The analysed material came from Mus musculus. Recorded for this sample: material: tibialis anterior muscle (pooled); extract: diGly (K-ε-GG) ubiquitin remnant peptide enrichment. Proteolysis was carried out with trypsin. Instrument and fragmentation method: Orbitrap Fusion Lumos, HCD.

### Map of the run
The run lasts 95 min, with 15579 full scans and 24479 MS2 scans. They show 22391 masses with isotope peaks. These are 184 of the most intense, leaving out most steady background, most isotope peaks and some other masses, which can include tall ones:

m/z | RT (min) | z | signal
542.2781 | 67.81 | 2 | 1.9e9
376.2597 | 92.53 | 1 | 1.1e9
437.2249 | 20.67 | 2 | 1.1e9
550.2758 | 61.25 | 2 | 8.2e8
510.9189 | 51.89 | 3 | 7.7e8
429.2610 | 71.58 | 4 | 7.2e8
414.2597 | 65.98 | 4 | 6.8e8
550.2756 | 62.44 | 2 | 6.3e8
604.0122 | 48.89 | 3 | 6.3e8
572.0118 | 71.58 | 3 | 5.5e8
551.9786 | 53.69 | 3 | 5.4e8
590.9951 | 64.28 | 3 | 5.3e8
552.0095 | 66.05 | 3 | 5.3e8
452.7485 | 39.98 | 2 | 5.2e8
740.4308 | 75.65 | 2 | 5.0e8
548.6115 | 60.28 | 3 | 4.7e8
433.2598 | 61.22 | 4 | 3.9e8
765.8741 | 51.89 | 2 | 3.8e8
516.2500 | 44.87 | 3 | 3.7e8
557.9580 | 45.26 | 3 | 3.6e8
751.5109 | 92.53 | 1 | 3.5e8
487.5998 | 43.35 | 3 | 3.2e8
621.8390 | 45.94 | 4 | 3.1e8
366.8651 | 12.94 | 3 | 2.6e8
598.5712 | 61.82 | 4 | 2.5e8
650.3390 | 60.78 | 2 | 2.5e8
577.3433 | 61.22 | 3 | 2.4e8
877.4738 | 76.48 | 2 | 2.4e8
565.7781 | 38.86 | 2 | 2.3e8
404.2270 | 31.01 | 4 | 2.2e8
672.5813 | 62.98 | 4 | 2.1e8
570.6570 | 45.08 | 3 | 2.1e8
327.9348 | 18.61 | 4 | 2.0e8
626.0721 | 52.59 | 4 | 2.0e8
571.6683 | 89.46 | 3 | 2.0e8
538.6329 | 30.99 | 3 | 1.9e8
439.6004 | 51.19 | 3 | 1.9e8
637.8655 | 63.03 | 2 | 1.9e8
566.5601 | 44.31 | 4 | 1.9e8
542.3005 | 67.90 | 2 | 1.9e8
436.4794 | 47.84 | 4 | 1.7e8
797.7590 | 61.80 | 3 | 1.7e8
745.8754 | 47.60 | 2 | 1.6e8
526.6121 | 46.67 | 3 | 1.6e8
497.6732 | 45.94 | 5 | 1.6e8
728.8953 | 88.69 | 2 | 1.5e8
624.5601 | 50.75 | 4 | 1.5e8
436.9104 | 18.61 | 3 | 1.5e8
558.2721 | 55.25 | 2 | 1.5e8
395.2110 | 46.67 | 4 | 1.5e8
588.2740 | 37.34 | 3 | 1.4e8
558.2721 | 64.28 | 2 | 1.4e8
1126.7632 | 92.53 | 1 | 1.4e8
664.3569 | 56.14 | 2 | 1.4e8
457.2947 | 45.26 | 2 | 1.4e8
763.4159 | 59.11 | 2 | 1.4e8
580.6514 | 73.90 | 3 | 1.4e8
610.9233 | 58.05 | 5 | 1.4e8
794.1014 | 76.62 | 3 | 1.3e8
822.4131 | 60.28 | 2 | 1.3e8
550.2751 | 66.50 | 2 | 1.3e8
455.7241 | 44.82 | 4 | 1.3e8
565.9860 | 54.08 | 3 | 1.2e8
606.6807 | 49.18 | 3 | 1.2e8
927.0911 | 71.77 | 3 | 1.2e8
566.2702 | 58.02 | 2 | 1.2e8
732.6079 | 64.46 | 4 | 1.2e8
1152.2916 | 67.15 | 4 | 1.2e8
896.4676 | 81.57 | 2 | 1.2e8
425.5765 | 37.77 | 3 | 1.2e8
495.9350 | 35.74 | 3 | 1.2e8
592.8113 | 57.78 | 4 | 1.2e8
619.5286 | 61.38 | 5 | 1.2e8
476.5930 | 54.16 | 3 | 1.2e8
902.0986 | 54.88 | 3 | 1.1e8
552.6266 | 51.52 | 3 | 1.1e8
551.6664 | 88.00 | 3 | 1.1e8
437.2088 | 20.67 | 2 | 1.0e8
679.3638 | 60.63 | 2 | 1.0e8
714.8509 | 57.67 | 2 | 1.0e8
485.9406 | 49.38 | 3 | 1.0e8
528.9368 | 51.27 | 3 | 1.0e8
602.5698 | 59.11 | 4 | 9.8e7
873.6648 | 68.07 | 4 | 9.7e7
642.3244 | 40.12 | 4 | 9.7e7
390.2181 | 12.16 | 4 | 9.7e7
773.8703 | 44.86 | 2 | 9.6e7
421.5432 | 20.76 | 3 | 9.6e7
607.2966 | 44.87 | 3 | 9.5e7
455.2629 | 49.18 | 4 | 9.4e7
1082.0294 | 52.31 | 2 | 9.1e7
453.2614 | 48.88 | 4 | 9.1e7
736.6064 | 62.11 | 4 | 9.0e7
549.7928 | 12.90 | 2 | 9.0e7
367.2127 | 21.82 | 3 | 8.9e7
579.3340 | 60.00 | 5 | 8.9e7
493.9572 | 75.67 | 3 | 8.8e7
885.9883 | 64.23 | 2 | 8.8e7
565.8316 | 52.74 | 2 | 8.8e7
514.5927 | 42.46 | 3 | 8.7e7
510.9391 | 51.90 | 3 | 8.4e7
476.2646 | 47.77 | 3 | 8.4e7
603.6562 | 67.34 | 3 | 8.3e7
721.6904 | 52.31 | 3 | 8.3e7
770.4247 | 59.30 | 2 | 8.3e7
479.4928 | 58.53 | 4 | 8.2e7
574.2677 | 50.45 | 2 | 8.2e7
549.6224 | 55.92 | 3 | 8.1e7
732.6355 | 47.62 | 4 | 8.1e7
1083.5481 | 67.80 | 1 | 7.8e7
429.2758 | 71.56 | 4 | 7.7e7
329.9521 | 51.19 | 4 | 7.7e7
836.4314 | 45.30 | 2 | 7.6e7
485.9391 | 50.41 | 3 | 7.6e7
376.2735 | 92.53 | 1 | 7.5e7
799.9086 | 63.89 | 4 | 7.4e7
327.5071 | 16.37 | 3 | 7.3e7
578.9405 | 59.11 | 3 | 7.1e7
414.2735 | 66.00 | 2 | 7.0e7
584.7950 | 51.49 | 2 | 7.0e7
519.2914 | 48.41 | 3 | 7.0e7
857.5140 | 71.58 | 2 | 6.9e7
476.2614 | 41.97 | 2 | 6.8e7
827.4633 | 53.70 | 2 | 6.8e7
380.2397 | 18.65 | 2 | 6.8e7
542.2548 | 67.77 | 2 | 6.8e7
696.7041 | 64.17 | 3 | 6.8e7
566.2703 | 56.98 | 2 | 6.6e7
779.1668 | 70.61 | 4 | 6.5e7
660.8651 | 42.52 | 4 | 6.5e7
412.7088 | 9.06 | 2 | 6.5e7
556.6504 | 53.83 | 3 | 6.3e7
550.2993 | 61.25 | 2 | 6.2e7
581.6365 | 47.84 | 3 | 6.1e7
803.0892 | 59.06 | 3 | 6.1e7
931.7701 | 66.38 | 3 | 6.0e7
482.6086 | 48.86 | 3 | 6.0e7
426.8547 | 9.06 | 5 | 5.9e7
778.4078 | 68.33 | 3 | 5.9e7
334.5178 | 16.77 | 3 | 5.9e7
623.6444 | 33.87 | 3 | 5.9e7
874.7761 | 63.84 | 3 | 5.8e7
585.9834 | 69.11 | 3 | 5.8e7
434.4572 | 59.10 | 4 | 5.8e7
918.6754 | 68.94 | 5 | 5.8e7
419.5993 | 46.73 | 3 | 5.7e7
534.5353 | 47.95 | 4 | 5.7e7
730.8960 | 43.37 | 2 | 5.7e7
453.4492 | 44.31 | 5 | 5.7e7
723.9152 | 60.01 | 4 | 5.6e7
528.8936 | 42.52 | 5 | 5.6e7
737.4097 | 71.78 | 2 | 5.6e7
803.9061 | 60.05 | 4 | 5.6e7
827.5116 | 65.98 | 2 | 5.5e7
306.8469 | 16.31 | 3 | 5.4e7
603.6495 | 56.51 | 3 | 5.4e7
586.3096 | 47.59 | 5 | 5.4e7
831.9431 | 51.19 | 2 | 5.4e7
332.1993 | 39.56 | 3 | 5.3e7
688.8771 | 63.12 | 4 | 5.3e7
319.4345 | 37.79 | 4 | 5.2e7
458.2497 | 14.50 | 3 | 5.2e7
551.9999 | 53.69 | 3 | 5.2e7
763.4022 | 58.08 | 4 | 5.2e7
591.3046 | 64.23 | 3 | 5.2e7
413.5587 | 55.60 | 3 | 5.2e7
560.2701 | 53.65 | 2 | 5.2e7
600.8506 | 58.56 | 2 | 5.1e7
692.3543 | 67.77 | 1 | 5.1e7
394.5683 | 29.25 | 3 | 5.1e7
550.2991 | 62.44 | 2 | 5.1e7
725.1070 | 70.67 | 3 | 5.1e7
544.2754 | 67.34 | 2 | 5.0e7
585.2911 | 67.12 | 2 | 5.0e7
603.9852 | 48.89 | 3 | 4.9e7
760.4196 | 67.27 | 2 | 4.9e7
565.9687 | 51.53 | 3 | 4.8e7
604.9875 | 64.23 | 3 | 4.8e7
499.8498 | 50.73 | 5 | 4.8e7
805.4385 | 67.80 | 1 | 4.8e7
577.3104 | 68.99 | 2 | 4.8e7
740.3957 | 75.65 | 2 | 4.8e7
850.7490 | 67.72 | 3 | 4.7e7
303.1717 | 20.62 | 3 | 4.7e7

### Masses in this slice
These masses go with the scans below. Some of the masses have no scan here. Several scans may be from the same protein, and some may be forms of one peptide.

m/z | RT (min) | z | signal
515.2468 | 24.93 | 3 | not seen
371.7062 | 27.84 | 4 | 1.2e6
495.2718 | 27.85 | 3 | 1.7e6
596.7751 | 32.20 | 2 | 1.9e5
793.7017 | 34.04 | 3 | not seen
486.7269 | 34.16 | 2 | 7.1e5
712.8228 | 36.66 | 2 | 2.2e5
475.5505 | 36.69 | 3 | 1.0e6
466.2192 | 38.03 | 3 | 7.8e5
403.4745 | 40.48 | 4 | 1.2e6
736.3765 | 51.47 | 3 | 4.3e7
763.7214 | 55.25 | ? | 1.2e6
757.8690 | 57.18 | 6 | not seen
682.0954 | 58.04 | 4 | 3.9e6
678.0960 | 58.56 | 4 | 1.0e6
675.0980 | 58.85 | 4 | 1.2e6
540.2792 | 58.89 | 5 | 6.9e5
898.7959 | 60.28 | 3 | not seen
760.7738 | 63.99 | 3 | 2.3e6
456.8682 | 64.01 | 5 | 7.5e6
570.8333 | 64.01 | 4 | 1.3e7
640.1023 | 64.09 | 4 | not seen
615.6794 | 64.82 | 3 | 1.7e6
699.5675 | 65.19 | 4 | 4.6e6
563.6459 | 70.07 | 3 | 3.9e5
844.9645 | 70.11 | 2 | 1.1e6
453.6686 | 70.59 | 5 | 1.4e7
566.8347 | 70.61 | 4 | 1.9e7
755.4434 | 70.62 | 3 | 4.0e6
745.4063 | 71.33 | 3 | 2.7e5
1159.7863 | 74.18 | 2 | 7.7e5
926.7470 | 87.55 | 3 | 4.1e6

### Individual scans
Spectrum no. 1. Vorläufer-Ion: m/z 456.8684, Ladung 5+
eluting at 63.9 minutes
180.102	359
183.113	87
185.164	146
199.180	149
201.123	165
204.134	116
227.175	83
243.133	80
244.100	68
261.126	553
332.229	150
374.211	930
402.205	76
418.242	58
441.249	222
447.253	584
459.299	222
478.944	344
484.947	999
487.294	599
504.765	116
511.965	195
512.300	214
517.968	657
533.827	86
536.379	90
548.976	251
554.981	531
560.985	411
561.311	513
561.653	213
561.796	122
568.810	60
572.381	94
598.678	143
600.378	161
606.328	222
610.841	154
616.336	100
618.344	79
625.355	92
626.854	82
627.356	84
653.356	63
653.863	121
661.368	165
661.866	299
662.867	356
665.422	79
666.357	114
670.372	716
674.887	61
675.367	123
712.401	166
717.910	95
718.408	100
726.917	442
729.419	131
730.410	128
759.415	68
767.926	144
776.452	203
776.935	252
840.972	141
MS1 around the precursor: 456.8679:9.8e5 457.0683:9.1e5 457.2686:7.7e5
Explained peaks: 204.134 y2+ +GK; 332.229 y3+ +K; 447.253 y4+ +D; 533.827 y9++; 626.854 y11++ +GE; 418.242 y11+++; 670.372 y12++ +S; 726.917 y13++ +I; 484.947 y13+++; 776.452 y14++ +V; 517.968 y14+++; 840.972 y15++ +E; 560.985 y15+++; 598.678 y16+++ +L; 261.126 b2+ +LM[+15.9949]; 374.211 b3+ +L; 487.294 b4+ +L; 600.378 b5+ +L; 729.419 b6+ +E; 618.344 y11-NH3++; 661.368 y12-H2O++; 661.866 y12-NH3++; 717.910 y13-H2O++; 718.408 y13-NH3++; 536.379 b5-CH4SO+; 665.422 b6-CH4SO+; 459.299 a4+; 572.381 a5+; 183.113 IS-H2O internal; 199.180 LL-CO internal; 201.123 IS internal; 227.175 LL internal; 243.133 LE internal; 627.356 y11++ M+1
Shortlist:
- LM[+15.9949]LLLEVISGERLPRPDKGK | near certain, 98%
Source protein: Alpha-actinin-3 (Actn3, O88990)

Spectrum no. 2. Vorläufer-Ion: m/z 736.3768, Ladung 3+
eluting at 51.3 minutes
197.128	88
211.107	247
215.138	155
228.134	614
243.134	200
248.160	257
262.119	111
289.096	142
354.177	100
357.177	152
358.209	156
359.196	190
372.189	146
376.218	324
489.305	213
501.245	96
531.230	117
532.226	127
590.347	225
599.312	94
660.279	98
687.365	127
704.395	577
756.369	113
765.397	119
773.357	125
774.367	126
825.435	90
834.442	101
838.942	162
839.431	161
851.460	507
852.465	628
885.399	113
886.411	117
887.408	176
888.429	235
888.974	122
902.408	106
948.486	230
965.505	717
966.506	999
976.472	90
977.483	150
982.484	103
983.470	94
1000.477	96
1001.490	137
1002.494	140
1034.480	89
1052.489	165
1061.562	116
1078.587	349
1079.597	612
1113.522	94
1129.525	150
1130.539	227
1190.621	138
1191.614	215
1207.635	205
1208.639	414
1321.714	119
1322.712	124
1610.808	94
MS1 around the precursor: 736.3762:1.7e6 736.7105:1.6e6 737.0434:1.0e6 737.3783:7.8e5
Explained peaks: 248.160 y2+ +TK; 376.218 y3+ +Q; 489.305 y4+ +L; 590.347 y5+ +T; 704.395 y6+ +N; 851.460 y7+ +F; 965.505 y8+ +N; 1078.587 y9+ +I; 1207.635 y10+ +E; 228.134 b2+ +VQ; 357.177 b3+ +E; 599.312 b4+ +K[+114.0429]; 887.408 b6+ +C[+57.0215]Q; 1000.477 b7+ +L; 1129.525 b8+ +E; 358.209 y3-H2O+; 359.196 y3-NH3+; 687.365 y6-NH3+; 834.442 y7-NH3+; 948.486 y8-NH3+; 1061.562 y9-NH3+; 1190.621 y10-NH3+; 211.107 b2-NH3+; 982.484 b7-H2O+; 983.470 b7-NH3+; 197.128 TL-H2O internal; 215.138 TL internal; 243.134 LE internal; 262.119 NF internal; 289.096 C[+57.0215]Q internal; 354.177 EK[+114.0429]-H2O internal; 372.189 EK[+114.0429] internal; 531.230 K[+114.0429]C[+57.0215]Q internal; 660.279 QEK[+114.0429]C[+57.0215] internal
Shortlist:
- VQEK[+114.0429]C[+57.0215]QLEINFNTLQTK | near certain, 99%
Source protein: Alpha-actinin-3 (Actn3, O88990) (or a close relative)

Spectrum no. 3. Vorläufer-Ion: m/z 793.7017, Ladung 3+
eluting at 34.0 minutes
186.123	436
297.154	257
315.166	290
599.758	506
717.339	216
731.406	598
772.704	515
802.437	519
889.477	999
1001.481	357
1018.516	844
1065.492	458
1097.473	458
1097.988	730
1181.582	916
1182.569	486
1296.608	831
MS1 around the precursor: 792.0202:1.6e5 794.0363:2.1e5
Explained peaks: 731.406 y6+; 802.437 y7+ +A; 889.477 y8+ +S; 1018.516 y9+ +E; 1181.582 y10+ +Y; 1296.608 y11+ +D; 717.339 y12++ +H; 1097.473 y18++; 186.123 b2+ +GK; 315.166 b3+ +E; 599.758 b10++; 1001.481 y9-NH3+; 297.154 b3-H2O+; 1065.492 b9-H2O+
Shortlist:
- GKEEM[+15.9949]LNQHDYESASLQEVR | very likely, 90%
Source protein: Alpha-actinin-3 (Actn3, O88990)

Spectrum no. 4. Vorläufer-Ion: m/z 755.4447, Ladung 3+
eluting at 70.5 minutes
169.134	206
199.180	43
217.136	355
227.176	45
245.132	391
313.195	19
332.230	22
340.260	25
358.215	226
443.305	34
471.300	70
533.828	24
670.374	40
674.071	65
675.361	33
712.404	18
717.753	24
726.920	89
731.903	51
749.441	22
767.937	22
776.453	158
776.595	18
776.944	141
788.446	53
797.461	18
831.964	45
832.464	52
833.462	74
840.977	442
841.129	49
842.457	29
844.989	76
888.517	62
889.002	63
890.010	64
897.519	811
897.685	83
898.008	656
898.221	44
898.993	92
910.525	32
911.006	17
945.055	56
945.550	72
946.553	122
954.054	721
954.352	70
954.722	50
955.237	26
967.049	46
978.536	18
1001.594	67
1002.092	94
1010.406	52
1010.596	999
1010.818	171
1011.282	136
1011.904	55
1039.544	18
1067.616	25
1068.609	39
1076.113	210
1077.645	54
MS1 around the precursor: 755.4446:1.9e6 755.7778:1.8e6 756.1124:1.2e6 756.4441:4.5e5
Relative to scan 1, the neutral mass is about 15.99 Da lighter. Recurring here: that scan's y3+, y9++, y12++, y13++, y14++ and y15++. Shifted by that mass: scan 1's b2+ to 245.132, b3+ to 358.215, b4+ to 471.300.
Explained peaks: 332.230 y3+ +KGK; 797.461 y7+; 533.828 y9++ +RL; 670.374 y12++ +SGE; 726.920 y13++ +I; 776.453 y14++ +V; 840.977 y15++ +E; 897.519 y16++ +L; 954.054 y17++ +L; 1010.596 y18++ +L; 674.071 y18+++; 1076.113 y19++ +M; 245.132 b2+ +LM; 358.215 b3+ +L; 471.300 b4+ +L; 967.049 b17++; 767.937 y14-NH3++; 831.964 y15-H2O++; 832.464 y15-NH3++; 888.517 y16-H2O++; 889.002 y16-NH3++; 945.055 y17-H2O++; 945.550 y17-NH3++; 1001.594 y18-H2O++; 1002.092 y18-NH3++; 1067.616 y19-NH3++; 217.136 a2+; 443.305 a4+; 749.441 precursor-H2O+++; 199.180 LL-CO internal; 227.176 LL internal; 340.260 LLL internal
Shortlist:
- LMLLLEVISGERLPRPDKGK | near certain, 98%
Source protein: Alpha-actinin-3 (Actn3, O88990)

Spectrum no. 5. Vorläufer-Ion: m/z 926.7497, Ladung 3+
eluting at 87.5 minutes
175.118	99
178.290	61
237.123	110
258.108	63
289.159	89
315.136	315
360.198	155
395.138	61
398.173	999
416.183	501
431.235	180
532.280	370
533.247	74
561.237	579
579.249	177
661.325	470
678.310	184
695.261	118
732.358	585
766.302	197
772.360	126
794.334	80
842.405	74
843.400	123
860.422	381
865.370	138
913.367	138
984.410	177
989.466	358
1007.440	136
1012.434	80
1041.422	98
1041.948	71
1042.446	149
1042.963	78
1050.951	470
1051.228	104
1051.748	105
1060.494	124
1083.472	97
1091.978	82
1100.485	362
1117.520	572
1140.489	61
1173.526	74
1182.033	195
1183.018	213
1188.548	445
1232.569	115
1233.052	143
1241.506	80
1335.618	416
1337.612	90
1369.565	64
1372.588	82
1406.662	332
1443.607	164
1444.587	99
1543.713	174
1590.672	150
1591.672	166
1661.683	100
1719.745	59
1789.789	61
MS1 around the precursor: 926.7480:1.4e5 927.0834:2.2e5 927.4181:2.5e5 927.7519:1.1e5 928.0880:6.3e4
Explained peaks: no ion series assigned
Shortlist: no reliable match

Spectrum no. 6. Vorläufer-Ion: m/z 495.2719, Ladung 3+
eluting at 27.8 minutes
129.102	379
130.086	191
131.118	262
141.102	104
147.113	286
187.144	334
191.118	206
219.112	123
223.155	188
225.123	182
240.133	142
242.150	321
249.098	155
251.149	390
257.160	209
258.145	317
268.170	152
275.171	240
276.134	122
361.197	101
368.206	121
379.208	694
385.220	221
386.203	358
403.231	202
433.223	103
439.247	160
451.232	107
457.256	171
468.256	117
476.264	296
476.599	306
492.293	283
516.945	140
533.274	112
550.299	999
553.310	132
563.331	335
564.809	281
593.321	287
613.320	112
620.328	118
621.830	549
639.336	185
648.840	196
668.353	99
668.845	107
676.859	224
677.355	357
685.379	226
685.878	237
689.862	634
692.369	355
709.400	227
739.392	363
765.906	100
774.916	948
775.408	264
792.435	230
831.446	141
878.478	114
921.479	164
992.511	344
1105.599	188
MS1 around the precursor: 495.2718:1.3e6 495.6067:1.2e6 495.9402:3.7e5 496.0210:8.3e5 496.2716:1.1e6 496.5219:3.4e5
Explained peaks: 147.113 y1+ +K; 275.171 y2+ +Q; 403.231 y3+ +Q; 550.299 y4+ +F; 792.435 y5+ +K[+114.0429]; 921.479 y6+ +E; 992.511 y7+ +A; 1105.599 y8+ +L; 553.310 y8++; 621.830 y9++ +H; 242.150 b2+ +LQ; 379.208 b3+ +H; 492.293 b4+ +L; 563.331 b5+ +A; 692.369 b6+ +E; 129.102 y1-H2O+; 130.086 y1-NH3+; 257.160 y2-H2O+; 258.145 y2-NH3+; 385.220 y3-H2O+; 386.203 y3-NH3+; 533.274 y4-NH3+; 775.408 y5-NH3+; 613.320 y9-NH3++; 676.859 y10-H2O++; 677.355 y10-NH3++; 225.123 b2-NH3+; 361.197 b3-H2O+; 223.155 HL-CO internal; 251.149 HL internal; 276.134 FQ internal; 451.232 HLAE internal
Shortlist:
- LQHLAEK[+114.0429]FQQK | near certain, 99%
Source protein: Alpha-actinin-3 (Actn3, O88990)

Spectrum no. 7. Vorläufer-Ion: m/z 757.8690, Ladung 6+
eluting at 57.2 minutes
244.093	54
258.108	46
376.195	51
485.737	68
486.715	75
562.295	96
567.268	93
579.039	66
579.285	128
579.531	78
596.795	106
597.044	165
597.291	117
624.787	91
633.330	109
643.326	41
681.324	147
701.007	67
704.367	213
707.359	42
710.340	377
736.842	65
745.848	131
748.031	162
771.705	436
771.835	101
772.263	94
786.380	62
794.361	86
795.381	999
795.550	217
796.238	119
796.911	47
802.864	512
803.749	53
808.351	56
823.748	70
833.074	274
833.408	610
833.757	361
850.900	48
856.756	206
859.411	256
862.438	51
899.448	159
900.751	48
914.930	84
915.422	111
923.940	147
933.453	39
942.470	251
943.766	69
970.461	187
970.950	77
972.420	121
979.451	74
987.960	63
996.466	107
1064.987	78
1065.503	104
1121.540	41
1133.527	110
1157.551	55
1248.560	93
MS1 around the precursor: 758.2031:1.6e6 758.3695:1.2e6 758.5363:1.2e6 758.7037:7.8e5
Explained peaks: 376.195 y3+ +NSR; 562.295 y5+ +SV; 633.330 y6+ +A; 704.367 y7+ +A; 833.408 y8+ +E; 970.461 y9+ +H; 485.737 y9++; 1133.527 y10+ +Y; 567.268 y10++; 1248.560 y11+ +D; 624.787 y11++; 681.324 y12++ +L; 745.848 y13++ +E; 802.864 y14++ +N; 859.411 y15++ +L; 923.940 y16++ +E; 987.960 y17++ +Q; 972.420 b8+; 486.715 b8++; 996.466 b17++; 1064.987 b18++ +H; 710.340 b18+++; 1121.540 b19++ +I; 748.031 b19+++; 771.705 b20+++ +A; 795.381 b21+++ +A; 833.074 b22+++ +L; 856.756 b23+++ +A; 899.448 b24+++ +Q; 942.470 b25+++ +E; 736.842 y13-H2O++; 794.361 y14-NH3++; 850.900 y15-NH3++; 914.930 y16-H2O++; 915.422 y16-NH3++; 979.451 y17-NH3++; 244.093 QD internal; 258.108 QE internal
Shortlist:
- RHEAFESDLAAHQDRVEHIAALAQELNELDYHEAASVNSR | near certain, 99%
Source protein: Alpha-actinin-3 (Actn3, O88990)

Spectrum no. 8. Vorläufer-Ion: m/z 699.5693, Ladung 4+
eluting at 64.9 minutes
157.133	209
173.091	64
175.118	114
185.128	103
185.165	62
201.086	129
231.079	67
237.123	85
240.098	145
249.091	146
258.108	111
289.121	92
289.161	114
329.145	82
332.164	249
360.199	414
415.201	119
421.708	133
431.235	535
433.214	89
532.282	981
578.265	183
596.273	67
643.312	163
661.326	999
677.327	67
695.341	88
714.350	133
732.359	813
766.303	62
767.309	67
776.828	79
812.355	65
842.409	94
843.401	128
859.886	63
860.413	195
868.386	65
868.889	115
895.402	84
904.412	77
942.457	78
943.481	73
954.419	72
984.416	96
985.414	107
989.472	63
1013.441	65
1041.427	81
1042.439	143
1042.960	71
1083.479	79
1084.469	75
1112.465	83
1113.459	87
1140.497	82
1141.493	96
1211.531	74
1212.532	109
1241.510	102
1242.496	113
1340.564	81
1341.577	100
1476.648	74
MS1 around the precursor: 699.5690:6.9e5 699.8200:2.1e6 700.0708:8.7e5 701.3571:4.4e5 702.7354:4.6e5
Explained peaks: 175.118 y1+ +R; 289.161 y2+ +N; 360.199 y3+ +A; 431.235 y4+ +A; 532.282 y5+ +T; 661.326 y6+ +E; 732.359 y7+ +A; 860.413 y8+ +Q; 989.472 y9+ +E; 185.128 b2+ +AI; 332.164 b3+ +M[+15.9949]; 433.214 b4+ +T; 596.273 b5+ +Y; 695.341 b6+ +V; 868.386 b15++; 643.312 y6-H2O+; 714.350 y7-H2O+; 842.409 y8-H2O+; 843.401 y8-NH3+; 421.708 y8-H2O++; 1042.439 y19-NH3++; 415.201 b4-H2O+; 578.265 b5-H2O+; 677.327 b6-H2O+; 157.133 a2+; 173.091 TA internal; 201.086 AE internal; 231.079 M[+15.9949]T-H2O internal; 240.098 EQ-H2O internal; 249.091 M[+15.9949]T internal; 258.108 EQ internal; 329.145 AEQ internal; 868.889 b15++ M+1
Shortlist:
- AIM[+15.9949]TYVSC[+57.0215]FYHAFAGAEQAETAANR | near certain, 99%
Source protein: Alpha-actinin-3 (Actn3, O88990) (or a close relative)

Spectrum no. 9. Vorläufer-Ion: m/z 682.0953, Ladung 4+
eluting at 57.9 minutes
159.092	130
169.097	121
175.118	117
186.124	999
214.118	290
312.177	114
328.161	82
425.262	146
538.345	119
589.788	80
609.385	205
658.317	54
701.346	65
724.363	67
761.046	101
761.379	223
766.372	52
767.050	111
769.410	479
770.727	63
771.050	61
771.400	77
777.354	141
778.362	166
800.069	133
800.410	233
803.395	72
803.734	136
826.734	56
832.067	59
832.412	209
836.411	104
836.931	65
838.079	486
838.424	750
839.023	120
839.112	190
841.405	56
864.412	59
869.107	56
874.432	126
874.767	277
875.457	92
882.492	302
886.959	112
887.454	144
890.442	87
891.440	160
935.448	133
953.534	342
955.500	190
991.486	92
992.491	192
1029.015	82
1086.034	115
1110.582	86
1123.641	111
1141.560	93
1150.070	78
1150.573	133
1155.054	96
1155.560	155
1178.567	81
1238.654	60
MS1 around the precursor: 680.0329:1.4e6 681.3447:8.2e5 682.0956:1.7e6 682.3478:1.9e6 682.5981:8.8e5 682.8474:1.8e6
Explained peaks: 175.118 y1+ +R; 312.177 y2+ +H; 425.262 y3+ +I; 538.345 y4+ +L; 609.385 y5+ +A; 769.410 y6+ +C[+57.0215]; 882.492 y7+ +L; 953.534 y8+ +A; 1123.641 y10+ +GL; 1238.654 y11+ +D; 886.959 y15++; 955.500 y16++ +H; 1029.015 y17++ +F; 1086.034 y18++ +N; 724.363 y18+++; 1150.070 y19++ +Q; 767.050 y19+++; 800.069 y20+++ +V; 838.079 y21+++ +N; 214.118 b2+ +NV; 328.161 b3+ +N; 935.448 b8-H2O+; 186.124 a2+; 159.092 imm. W; 800.410 y20+++ M+1; 887.454 y15++ M+1; 1150.573 y19++ M+1
Shortlist:
- NVNVQNFHTSW[+31.9898]KDGLALC[+57.0215]ALIHR | very likely, 85%
Source protein: Alpha-actinin-3 (Actn3, O88990)

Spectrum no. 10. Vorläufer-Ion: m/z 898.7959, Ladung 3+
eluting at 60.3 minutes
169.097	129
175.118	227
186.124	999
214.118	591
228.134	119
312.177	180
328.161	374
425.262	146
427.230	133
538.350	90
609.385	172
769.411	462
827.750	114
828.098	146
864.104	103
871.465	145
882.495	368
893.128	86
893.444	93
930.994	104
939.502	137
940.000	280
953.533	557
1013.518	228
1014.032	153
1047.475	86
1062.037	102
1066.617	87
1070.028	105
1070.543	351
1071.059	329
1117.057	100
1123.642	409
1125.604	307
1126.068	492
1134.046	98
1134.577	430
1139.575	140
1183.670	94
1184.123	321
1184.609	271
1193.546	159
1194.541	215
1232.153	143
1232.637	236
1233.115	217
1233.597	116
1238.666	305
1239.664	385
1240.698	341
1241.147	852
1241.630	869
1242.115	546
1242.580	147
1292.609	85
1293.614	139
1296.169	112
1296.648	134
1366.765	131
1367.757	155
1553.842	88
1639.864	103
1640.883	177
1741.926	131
Explained peaks: no ion series assigned
Shortlist: unassigned

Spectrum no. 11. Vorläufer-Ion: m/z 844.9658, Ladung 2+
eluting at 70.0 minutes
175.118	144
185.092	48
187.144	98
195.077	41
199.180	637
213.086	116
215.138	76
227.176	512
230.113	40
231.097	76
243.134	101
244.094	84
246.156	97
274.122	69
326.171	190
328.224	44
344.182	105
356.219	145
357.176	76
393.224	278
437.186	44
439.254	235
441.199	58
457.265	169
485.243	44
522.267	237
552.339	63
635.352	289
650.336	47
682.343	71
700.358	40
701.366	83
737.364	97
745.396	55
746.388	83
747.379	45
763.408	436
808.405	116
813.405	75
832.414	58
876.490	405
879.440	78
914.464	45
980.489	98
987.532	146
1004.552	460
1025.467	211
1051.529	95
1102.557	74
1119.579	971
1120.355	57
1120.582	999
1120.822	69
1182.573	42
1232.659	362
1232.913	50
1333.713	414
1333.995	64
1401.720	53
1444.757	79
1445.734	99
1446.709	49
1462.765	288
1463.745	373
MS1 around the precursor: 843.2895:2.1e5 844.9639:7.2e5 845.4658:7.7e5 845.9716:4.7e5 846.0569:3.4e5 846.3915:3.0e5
Explained peaks: 175.118 y1+ +R; 246.156 y2+ +A; 393.224 y3+ +F; 522.267 y4+ +E; 635.352 y5+ +L; 763.408 y6+ +Q; 876.490 y7+ +L; 1004.552 y8+ +Q; 1119.579 y9+ +D; 1232.659 y10+ +I; 1333.713 y11+ +T; 1462.765 y12+ +E; 227.176 b2+ +LL; 356.219 b3+ +E; 457.265 b4+ +T; 745.396 y6-H2O+; 746.388 y6-NH3+; 987.532 y8-NH3+; 1102.557 y9-NH3+; 1444.757 y12-H2O+; 1445.734 y12-NH3+; 439.254 b4-H2O+; 552.339 b5-H2O+; 199.180 a2+; 328.224 a3+; 187.144 TI-CO internal; 213.086 ET-H2O internal; 215.138 TI internal; 231.097 ET internal; 243.134 LE internal; 244.094 DQ internal; 326.171 LET-H2O internal; 344.182 LET internal; 357.176 IDQ internal; 1120.582 y9+ M+1
Shortlist:
- LLETIDQLQLEFAR | near certain, 99%
Source protein: Alpha-actinin-3 (Actn3, O88990)

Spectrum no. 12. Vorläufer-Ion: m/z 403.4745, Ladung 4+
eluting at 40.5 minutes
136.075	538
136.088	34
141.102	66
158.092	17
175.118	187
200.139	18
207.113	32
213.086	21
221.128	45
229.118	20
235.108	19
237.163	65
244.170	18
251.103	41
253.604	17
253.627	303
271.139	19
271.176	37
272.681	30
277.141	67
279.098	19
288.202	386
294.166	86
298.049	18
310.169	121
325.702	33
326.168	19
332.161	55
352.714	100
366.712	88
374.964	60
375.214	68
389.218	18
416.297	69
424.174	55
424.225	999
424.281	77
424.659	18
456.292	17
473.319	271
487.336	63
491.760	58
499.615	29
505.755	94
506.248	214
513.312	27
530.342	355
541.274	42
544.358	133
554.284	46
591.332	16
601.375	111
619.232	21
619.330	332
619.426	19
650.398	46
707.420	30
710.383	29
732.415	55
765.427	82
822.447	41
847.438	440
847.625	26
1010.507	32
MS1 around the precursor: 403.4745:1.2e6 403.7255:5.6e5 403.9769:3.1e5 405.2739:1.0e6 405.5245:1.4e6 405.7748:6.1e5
Explained peaks: 175.118 y1+ +R; 288.202 y2+ +L; 530.342 y3+ +K[+114.0429]; 601.375 y4+ +A; 294.166 b2+ +HR; 506.248 b4+ +PD; 253.627 b4++; 619.330 b5+ +L; 310.169 b5++; 207.113 b5+++; 732.415 b6+ +I; 366.712 b6++; 847.438 b7+ +D; 424.225 b7++; 1010.507 b8+ +Y; 505.755 b8++; 541.274 b9++ +A; 158.092 y1-NH3+; 271.176 y2-NH3+; 513.312 y3-NH3+; 277.141 b2-NH3+; 591.332 a5+; 213.086 PD internal; 229.118 DL internal; 235.108 YA internal; 251.103 DY-CO internal; 279.098 DY internal; 326.168 PDL internal; 554.284 PDLID internal; 136.075 imm. Y
Shortlist:
- HRPDLIDYAK[+114.0429]LR | near certain, 99%
Source protein: Alpha-actinin-3 (Actn3, O88990)

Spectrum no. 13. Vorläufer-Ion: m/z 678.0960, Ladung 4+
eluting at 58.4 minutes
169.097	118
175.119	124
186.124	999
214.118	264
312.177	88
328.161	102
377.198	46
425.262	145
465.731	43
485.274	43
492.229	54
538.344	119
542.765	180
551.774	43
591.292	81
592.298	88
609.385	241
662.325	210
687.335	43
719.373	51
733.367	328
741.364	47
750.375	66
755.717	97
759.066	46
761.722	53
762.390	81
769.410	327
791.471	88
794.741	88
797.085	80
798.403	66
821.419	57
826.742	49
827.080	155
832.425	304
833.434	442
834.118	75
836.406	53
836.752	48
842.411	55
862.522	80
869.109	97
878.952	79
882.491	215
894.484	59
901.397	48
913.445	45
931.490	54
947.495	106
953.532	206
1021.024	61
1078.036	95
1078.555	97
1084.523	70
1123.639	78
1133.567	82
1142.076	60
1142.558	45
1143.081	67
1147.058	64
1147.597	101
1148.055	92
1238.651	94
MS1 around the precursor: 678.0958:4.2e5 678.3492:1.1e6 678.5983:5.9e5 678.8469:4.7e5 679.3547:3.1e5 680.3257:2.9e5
Against scan 9, the neutral mass is about 16.00 Da lighter. Shared peaks include that scan's y2+, y3+, y4+, y5+, y6+, y7+, y8+ and y10+. Shifted by that mass, divided by the ion's charge: scan 9's y15++ to 878.952, y16++ to 947.495, y17++ to 1021.024, y18++ to 1078.036, y19++ to 1142.076.
Explained peaks: 175.119 y1+ +R; 312.177 y2+ +H; 425.262 y3+ +I; 538.344 y4+ +L; 609.385 y5+ +A; 769.410 y6+ +C[+57.0215]; 882.491 y7+ +L; 953.532 y8+ +A; 1123.639 y10+ +GL; 878.952 y15++; 947.495 y16++ +H; 1021.024 y17++ +F; 1078.036 y18++ +N; 1142.076 y19++ +Q; 761.722 y19+++; 794.741 y20+++ +V; 214.118 b2+ +NV; 328.161 b3+ +N; 1133.567 y19-NH3++; 186.124 a2+
Shortlist:
- NVNVQNFHTSW[+15.9949]KDGLALC[+57.0215]ALIHR | likely, 70%
Source protein: Alpha-actinin-3 (Actn3, O88990), if the peptide is right

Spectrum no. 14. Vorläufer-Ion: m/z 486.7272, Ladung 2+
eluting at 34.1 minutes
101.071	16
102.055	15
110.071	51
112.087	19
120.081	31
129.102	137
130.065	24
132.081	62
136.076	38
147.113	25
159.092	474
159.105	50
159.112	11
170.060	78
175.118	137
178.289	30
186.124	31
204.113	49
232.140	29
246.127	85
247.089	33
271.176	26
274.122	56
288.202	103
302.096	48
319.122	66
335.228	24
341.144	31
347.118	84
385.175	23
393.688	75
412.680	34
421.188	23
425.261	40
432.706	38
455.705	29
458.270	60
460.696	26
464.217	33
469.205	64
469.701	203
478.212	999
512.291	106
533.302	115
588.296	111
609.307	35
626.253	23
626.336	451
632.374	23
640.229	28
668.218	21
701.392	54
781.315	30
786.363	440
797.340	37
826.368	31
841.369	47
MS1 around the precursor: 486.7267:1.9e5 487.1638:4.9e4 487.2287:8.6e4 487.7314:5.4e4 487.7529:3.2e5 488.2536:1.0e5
Explained peaks: 175.118 y1+ +R; 288.202 y2+ +L; 425.261 y3+ +H; 512.291 y4+ +S; 626.336 y5+ +N; 786.363 y6+ +C[+57.0215]; 393.688 y6++; 347.118 b2+ +WC[+57.0215]; 271.176 y2-NH3+; 609.307 y5-NH3+; 385.175 y6-NH3++; 668.218 b5-NH3+; 781.315 b6-NH3+; 319.122 a2+; 478.212 precursor-NH3++; 110.071 imm. H; 112.087 imm. R-NH3; 159.092 imm. W
Shortlist:
- WC[+57.0215]NSHLR | near certain, 99%
Source protein: Alpha-actinin-3 (Actn3, O88990) (or a close relative)

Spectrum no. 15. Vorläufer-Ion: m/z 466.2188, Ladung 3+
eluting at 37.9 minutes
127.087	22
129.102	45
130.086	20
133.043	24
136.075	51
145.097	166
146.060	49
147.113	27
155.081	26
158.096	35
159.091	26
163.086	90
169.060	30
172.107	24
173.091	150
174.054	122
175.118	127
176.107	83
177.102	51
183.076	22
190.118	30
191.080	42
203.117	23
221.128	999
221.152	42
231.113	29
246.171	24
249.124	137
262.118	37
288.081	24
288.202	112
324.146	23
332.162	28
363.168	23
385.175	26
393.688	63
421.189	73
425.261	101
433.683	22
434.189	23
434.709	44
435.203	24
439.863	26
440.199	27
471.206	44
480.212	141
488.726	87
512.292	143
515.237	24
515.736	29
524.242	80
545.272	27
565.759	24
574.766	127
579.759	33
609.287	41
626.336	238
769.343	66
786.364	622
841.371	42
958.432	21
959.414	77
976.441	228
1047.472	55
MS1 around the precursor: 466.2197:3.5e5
Relative to scan 14, this peptide measures about 424.19 Da heavier. Recurring here: that scan's y1+, y2+, y3+, y4+, y5+, y6+ and y6++.
Explained peaks: 175.118 y1+ +R; 288.202 y2+ +L; 425.261 y3+ +H; 512.292 y4+ +S; 626.336 y5+ +N; 786.364 y6+ +C[+57.0215]; 393.688 y6++; 976.441 y7+ +W[+3.9949]; 488.726 y7++; 1047.472 y8+ +A; 524.242 y8++; 574.766 y9++ +T; 249.124 b2+ +TF; 769.343 y6-NH3+; 385.175 y6-NH3++; 958.432 y7-H2O+; 959.414 y7-NH3+; 480.212 y7-NH3++; 515.237 y8-H2O++; 515.736 y8-NH3++; 565.759 y9-H2O++; 231.113 b2-H2O+; 332.162 b3-H2O+; 221.128 a2+; 145.097 TA-CO internal; 155.081 TA-H2O internal; 173.091 TA internal; 262.118 AW[+3.9949] internal; 363.168 TAW[+3.9949] internal; 133.043 imm. C(cam); 159.091 imm. W
Shortlist:
- TFTAW[+3.9949]C[+57.0215]NSHLR | very likely, 90%
Source protein: Alpha-actinin-3 (Actn3, O88990) (or a close relative)

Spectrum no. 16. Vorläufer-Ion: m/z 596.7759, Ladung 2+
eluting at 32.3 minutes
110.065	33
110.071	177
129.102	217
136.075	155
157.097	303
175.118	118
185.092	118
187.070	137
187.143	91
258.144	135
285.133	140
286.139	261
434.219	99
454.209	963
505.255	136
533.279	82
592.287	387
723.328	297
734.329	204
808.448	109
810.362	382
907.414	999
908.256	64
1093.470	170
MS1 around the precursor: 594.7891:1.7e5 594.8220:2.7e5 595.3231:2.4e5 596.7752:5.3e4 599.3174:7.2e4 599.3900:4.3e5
Explained peaks: 175.118 y1+ +R; 434.219 y3+ +MQ; 505.255 y4+ +A; 592.287 y5+ +S; 723.328 y6+ +M; 810.362 y7+ +S; 907.414 y8+ +P; 454.209 y8++; 1093.470 y10+ +GE; 157.097 b2+ +VG; 286.139 b3+ +E; 129.102 a2+; 258.144 a3+; 185.092 PS internal; 187.070 GE internal
Shortlist:
- VGEPSMSAMQR | near certain, 99%
Source protein: Alpha-actinin-3 (Actn3, O88990)

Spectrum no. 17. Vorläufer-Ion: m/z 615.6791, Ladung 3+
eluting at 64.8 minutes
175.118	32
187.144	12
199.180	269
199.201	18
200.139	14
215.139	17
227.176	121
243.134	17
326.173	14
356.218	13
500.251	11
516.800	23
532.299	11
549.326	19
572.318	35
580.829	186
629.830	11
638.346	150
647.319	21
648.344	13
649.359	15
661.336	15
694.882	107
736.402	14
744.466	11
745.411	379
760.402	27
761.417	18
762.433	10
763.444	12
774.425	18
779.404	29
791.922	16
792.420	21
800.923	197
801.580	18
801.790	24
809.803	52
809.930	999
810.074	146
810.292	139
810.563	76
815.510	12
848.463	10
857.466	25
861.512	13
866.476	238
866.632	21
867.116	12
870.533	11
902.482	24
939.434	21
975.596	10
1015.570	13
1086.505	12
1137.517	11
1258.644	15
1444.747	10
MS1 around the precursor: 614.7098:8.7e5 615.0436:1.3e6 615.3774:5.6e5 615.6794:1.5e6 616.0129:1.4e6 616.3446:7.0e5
Relative to scan 11, the neutral mass is about 156.10 Da heavier. The peaks in common include scan 11's b2+, b3+ and y1+. Moved by the same mass: that scan's y3+ to 549.326 (y4+ here).
Explained peaks: 175.118 y1+ +R; 549.326 y4+ +FAR; 516.800 y8++; 580.829 y9++ +Q; 638.346 y10++ +D; 694.882 y11++ +I; 745.411 y12++ +T; 809.930 y13++ +E; 866.476 y14++ +L; 227.176 b2+ +LL; 356.218 b3+ +E; 532.299 y4-NH3+; 661.336 y5-NH3+; 774.425 y6-NH3+; 902.482 y7-NH3+; 1015.570 y8-NH3+; 572.318 y9-NH3++; 1258.644 y10-NH3+; 629.830 y10-NH3++; 736.402 y12-H2O++; 800.923 y13-H2O++; 857.466 y14-H2O++; 199.180 a2+; 187.144 TI-CO internal; 215.139 TI internal; 243.134 LE internal
Shortlist:
- LLETIDQLQLEFARR | near certain, 99%
Source protein: Alpha-actinin-3 (Actn3, O88990)

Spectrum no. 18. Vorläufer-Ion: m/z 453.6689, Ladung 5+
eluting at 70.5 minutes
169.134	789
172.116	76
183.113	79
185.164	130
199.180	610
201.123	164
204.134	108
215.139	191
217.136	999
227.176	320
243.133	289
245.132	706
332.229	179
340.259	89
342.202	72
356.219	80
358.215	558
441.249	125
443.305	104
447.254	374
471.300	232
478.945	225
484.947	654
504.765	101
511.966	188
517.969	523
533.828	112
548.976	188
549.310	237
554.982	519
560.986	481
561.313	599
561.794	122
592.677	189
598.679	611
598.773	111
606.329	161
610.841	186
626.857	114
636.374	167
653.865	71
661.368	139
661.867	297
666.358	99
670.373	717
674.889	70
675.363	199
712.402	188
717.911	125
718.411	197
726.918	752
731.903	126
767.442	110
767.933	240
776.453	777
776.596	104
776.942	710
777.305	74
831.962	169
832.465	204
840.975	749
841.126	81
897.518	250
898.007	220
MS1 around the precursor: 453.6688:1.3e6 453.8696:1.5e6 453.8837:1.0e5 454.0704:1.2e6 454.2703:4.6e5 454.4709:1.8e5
Same neutral mass as scan 4, in a different charge state and at about the same time. The peaks in common include that scan's b4+, y3+, y9++, y12++, y13++, y14++, y15++ and y16++.
Explained peaks: 204.134 y2+ +GK; 332.229 y3+ +K; 447.254 y4+ +D; 533.828 y9++; 356.219 y9+++; 626.857 y11++ +GE; 670.373 y12++ +S; 726.918 y13++ +I; 484.947 y13+++; 776.453 y14++ +V; 517.969 y14+++; 840.975 y15++ +E; 560.986 y15+++; 897.518 y16++ +L; 598.679 y16+++; 636.374 y17+++ +L; 245.132 b2+ +LM; 358.215 b3+ +L; 471.300 b4+ +L; 661.368 y12-H2O++; 661.867 y12-NH3++; 717.911 y13-H2O++; 718.411 y13-NH3++; 767.442 y14-H2O++; 767.933 y14-NH3++; 831.962 y15-H2O++; 832.465 y15-NH3++; 217.136 a2+; 443.305 a4+; 183.113 IS-H2O internal; 199.180 LL-CO internal; 201.123 IS internal; 215.139 LE-CO internal; 227.176 LL internal; 243.133 LE internal; 340.259 LLL internal; 342.202 LEV internal
Shortlist:
- LMLLLEVISGERLPRPDKGK | very likely, 95%
Source protein: Alpha-actinin-3 (Actn3, O88990)

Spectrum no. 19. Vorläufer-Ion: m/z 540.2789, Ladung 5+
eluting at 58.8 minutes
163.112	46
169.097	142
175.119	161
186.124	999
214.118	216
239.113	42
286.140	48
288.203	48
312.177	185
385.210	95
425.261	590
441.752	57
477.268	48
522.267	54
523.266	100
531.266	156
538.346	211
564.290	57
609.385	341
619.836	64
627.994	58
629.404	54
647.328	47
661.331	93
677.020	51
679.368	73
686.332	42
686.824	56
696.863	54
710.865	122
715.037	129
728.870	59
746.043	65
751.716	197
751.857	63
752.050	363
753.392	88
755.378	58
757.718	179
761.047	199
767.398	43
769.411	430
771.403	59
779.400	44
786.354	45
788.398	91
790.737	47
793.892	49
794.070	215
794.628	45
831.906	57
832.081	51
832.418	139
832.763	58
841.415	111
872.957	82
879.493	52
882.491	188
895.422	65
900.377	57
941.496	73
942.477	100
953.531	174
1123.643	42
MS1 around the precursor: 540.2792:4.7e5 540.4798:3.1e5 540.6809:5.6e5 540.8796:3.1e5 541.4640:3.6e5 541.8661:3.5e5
Against scan 9, the neutral mass is about 27.99 Da lighter. Recurring here: that scan's y2+, y3+, y4+, y5+, y6+, y7+, y8+ and y10+. Moved by the same mass, divided by the ion's charge: that scan's y15++ to 872.957, y16++ to 941.496, y18+++ to 715.037, y19+++ to 757.718, y20+++ to 790.737.
Explained peaks: 175.119 y1+ +R; 312.177 y2+ +H; 425.261 y3+ +I; 538.346 y4+ +L; 609.385 y5+ +A; 769.411 y6+ +C[+57.0215]; 385.210 y6++; 882.491 y7+ +L; 441.752 y7++; 953.531 y8+ +A; 477.268 y8++; 1123.643 y10+ +GL; 619.836 y11++ +D; 872.957 y15++; 941.496 y16++ +H; 627.994 y16+++; 677.020 y17+++ +F; 715.037 y18+++ +N; 757.718 y19+++ +Q; 790.737 y20+++ +V; 214.118 b2+ +NV; 186.124 a2+; 239.113 HT internal; 286.140 DGL internal
Shortlist:
- NVNVQNFHTSW[+3.9949]KDGLALC[+57.0215]ALIHR | very likely, 85%
Source protein: Alpha-actinin-3 (Actn3, O88990)

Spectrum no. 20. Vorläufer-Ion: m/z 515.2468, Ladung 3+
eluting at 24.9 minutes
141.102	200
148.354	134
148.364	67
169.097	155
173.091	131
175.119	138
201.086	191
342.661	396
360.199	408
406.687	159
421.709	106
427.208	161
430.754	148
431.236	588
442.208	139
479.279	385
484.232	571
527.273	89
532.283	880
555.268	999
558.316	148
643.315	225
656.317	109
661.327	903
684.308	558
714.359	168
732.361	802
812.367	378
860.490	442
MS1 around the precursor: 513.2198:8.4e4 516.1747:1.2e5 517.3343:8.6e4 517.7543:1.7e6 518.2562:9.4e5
Against scan 8, this peptide measures about 1251.53 Da lighter. The peaks in common include that scan's y1+, y3+, y4+, y5+, y6+ and y7+.
Explained peaks: 175.119 y1+ +R; 360.199 y3+ +AN; 431.236 y4+ +A; 532.283 y5+ +T; 661.327 y6+ +E; 732.361 y7+ +A; 427.208 b4+; 484.232 b5+ +G; 555.268 b6+ +A; 684.308 b7+ +E; 342.661 b7++; 812.367 b8+ +Q; 406.687 b8++; 442.208 b9++ +A; 643.315 y6-H2O+; 714.359 y7-H2O+; 421.709 y8-H2O++; 527.273 a6+; 656.317 a7+; 173.091 TA internal; 201.086 AE internal
Shortlist:
- HAFAGAEQAETAANR | near certain, 99%
Source protein: Alpha-actinin-3 (Actn3, O88990) (or a close relative)

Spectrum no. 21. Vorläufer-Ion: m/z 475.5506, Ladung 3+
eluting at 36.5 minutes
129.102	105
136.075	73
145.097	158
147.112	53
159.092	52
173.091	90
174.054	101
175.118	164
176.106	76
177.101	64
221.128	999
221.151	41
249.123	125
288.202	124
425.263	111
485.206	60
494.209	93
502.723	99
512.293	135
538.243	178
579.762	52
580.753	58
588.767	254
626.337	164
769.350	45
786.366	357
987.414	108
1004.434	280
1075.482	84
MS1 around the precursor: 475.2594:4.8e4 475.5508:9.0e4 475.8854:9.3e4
Against scan 15, this peptide measures about 28.00 Da heavier. Shared peaks include scan 15's b2+, y1+, y2+, y3+, y4+, y5+ and y6+. Moved by the same mass, divided by the ion's charge: scan 15's y7+ to 1004.434, y7++ to 502.723, y8+ to 1075.482, y8++ to 538.243, y9++ to 588.767.
Explained peaks: 175.118 y1+ +R; 288.202 y2+ +L; 425.263 y3+ +H; 512.293 y4+ +S; 626.337 y5+ +N; 786.366 y6+ +C[+57.0215]; 1004.434 y7+ +W[+31.9898]; 502.723 y7++; 1075.482 y8+ +A; 538.243 y8++; 588.767 y9++ +T; 249.123 b2+ +TF; 769.350 y6-NH3+; 987.414 y7-NH3+; 494.209 y7-NH3++; 579.762 y9-H2O++; 221.128 a2+; 145.097 TA-CO internal; 173.091 TA internal; 159.092 imm. W
Shortlist:
- TFTAW[+31.9898]C[+57.0215]NSHLR | very likely, 90%
Source protein: Alpha-actinin-3 (Actn3, O88990) (or a close relative)

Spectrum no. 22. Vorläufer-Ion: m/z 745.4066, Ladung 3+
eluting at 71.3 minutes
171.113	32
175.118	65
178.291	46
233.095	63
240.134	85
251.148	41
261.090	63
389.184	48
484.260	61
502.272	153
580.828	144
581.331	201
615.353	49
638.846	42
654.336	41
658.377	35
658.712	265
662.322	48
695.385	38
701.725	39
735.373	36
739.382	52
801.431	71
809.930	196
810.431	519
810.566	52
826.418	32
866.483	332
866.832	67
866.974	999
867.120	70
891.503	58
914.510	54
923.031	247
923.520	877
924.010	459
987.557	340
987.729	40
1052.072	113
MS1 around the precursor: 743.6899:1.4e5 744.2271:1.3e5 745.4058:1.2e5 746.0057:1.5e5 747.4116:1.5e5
Explained peaks: 175.118 y1+ +R; 581.331 y9++; 638.846 y10++ +D; 695.385 y11++ +I; 810.431 y13++ +ET; 866.974 y14++ +L; 923.520 y15++ +L; 987.557 y16++ +K; 658.712 y16+++; 1052.072 y17++ +E; 701.725 y17+++; 261.090 b2+ +ME; 389.184 b3+ +K; 502.272 b4+ +L; 615.353 b5+ +L; 801.431 y13-H2O++; 914.510 y15-H2O++; 484.260 b4-H2O+; 233.095 a2+; 739.382 precursor-H2O+++
Shortlist:
- MEKLLETIDQ[+0.9840]LQLEFARR | toss-up, 40%
- MEKLLETIDQLQ[+0.9840]LEFARR | toss-up, 40%
- MEKLLETIDQLQLEFARR isolated at M+1 | long shot, 10%
Source protein: Alpha-actinin-3 (Actn3, O88990)

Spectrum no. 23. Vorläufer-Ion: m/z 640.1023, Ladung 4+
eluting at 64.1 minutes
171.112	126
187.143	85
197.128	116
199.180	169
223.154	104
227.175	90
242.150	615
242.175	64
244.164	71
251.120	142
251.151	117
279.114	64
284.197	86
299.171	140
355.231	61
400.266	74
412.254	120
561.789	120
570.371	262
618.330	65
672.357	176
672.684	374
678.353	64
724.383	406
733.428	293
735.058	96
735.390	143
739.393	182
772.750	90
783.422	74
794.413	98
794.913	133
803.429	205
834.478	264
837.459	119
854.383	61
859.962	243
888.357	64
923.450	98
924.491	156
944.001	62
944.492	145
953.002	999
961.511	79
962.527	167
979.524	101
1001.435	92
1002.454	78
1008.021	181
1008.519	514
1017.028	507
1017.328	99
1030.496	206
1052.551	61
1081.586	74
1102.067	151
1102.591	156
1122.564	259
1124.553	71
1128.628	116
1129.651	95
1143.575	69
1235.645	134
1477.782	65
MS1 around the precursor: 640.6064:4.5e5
Explained peaks: 244.164 y2+ +PK; 400.266 y3+ +R; 570.371 y5+ +GL; 733.428 y6+ +Y; 834.478 y7+ +T; 962.527 y8+ +Q; 1122.564 y9+ +C[+57.0215]; 561.789 y9++; 1235.645 y10+ +I; 618.330 y10++; 1477.782 y11+ +K[+114.0429]; 739.393 y11++; 803.429 y12++ +Q; 859.962 y13++ +I; 924.491 y14++ +E; 953.002 y15++ +G; 1017.028 y16++ +Q; 678.353 y16+++; 1102.067 y18++ +GI; 735.058 y18+++; 772.750 y19+++ +L; 242.150 b3+ +GAI; 355.231 b4+ +L; 412.254 b5+ +G; 794.413 y12-H2O++; 794.913 y12-NH3++; 944.001 y15-H2O++; 944.492 y15-NH3++; 1008.021 y16-H2O++; 1008.519 y16-NH3++; 171.112 LG internal; 199.180 IL-CO internal; 227.175 IL internal; 284.197 ILG internal; 299.171 GIQ internal; 735.390 y18+++ M+1
Shortlist:
- GAILGIQGEIQK[+114.0429]IC[+57.0215]QTYGLRPK | near certain, 99%
Source protein: Alpha-actinin-3 (Actn3, O88990)

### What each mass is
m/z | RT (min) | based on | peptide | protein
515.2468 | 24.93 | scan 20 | HAFAGAEQAETAANR | Actn3 (or a close relative)
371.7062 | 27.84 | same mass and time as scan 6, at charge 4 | LQHLAEK[+114.0429]FQQK | Actn3
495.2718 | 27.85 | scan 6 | LQHLAEK[+114.0429]FQQK | Actn3
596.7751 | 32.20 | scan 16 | VGEPSMSAMQR | Actn3
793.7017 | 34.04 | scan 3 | GKEEM[+15.9949]LNQHDYESASLQEVR | Actn3
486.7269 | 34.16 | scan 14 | WC[+57.0215]NSHLR | Actn3 (or a close relative)
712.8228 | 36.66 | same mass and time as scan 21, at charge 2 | TFTAW[+31.9898]C[+57.0215]NSHLR | Actn3 (or a close relative)
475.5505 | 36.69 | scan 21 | TFTAW[+31.9898]C[+57.0215]NSHLR | Actn3 (or a close relative)
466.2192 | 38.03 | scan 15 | TFTAW[+3.9949]C[+57.0215]NSHLR | Actn3 (or a close relative)
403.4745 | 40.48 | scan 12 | HRPDLIDYAK[+114.0429]LR | Actn3
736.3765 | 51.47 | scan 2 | VQEK[+114.0429]C[+57.0215]QLEINFNTLQTK | Actn3 (or a close relative)
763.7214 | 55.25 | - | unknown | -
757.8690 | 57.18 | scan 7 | RHEAFESDLAAHQDRVEHIAALAQELNELDYHEAASVNSR | Actn3
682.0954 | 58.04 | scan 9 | NVNVQNFHTSW[+31.9898]KDGLALC[+57.0215]ALIHR | Actn3
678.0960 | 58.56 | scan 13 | NVNVQNFHTSW[+15.9949]KDGLALC[+57.0215]ALIHR (uncertain) | Actn3, if the peptide is right
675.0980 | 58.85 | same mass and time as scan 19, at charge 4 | NVNVQNFHTSW[+3.9949]KDGLALC[+57.0215]ALIHR | Actn3
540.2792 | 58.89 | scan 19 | NVNVQNFHTSW[+3.9949]KDGLALC[+57.0215]ALIHR | Actn3
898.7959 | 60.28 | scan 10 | unknown | -
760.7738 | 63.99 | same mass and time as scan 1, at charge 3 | LM[+15.9949]LLLEVISGERLPRPDKGK | Actn3
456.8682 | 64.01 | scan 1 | LM[+15.9949]LLLEVISGERLPRPDKGK | Actn3
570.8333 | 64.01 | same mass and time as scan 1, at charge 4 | LM[+15.9949]LLLEVISGERLPRPDKGK | Actn3
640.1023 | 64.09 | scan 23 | GAILGIQGEIQK[+114.0429]IC[+57.0215]QTYGLRPK | Actn3
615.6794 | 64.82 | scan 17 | LLETIDQLQLEFARR | Actn3
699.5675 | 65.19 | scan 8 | AIM[+15.9949]TYVSC[+57.0215]FYHAFAGAEQAETAANR | Actn3 (or a close relative)
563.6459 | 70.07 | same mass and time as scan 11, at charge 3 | LLETIDQLQLEFAR | Actn3
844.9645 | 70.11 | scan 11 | LLETIDQLQLEFAR | Actn3
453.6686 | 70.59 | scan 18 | LMLLLEVISGERLPRPDKGK | Actn3
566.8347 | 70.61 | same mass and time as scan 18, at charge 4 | LMLLLEVISGERLPRPDKGK | Actn3
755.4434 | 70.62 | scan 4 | LMLLLEVISGERLPRPDKGK | Actn3
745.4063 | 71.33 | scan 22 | MEKLLETIDQ[+0.9840]LQLEFARR (uncertain) | Actn3
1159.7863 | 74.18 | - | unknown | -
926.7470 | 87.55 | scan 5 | unknown | -

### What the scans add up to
- Scans 1, 2, 3, 4, 6, 7, 8, 9, 11, 12, 14, 15, 16, 17, 18, 19, 20, 21, 22 and 23: 16 peptides of Alpha-actinin-3 (Actn3, O88990). These scans cover residues 49-59, 78-97, 176-210, 250-274, 314-324, 341-357, 405-415, 425-444, 449-488, 513-530 and 579-600 of its 900 residues. 5 of the peptides could also come from a close relative. Scan 13 may belong here too.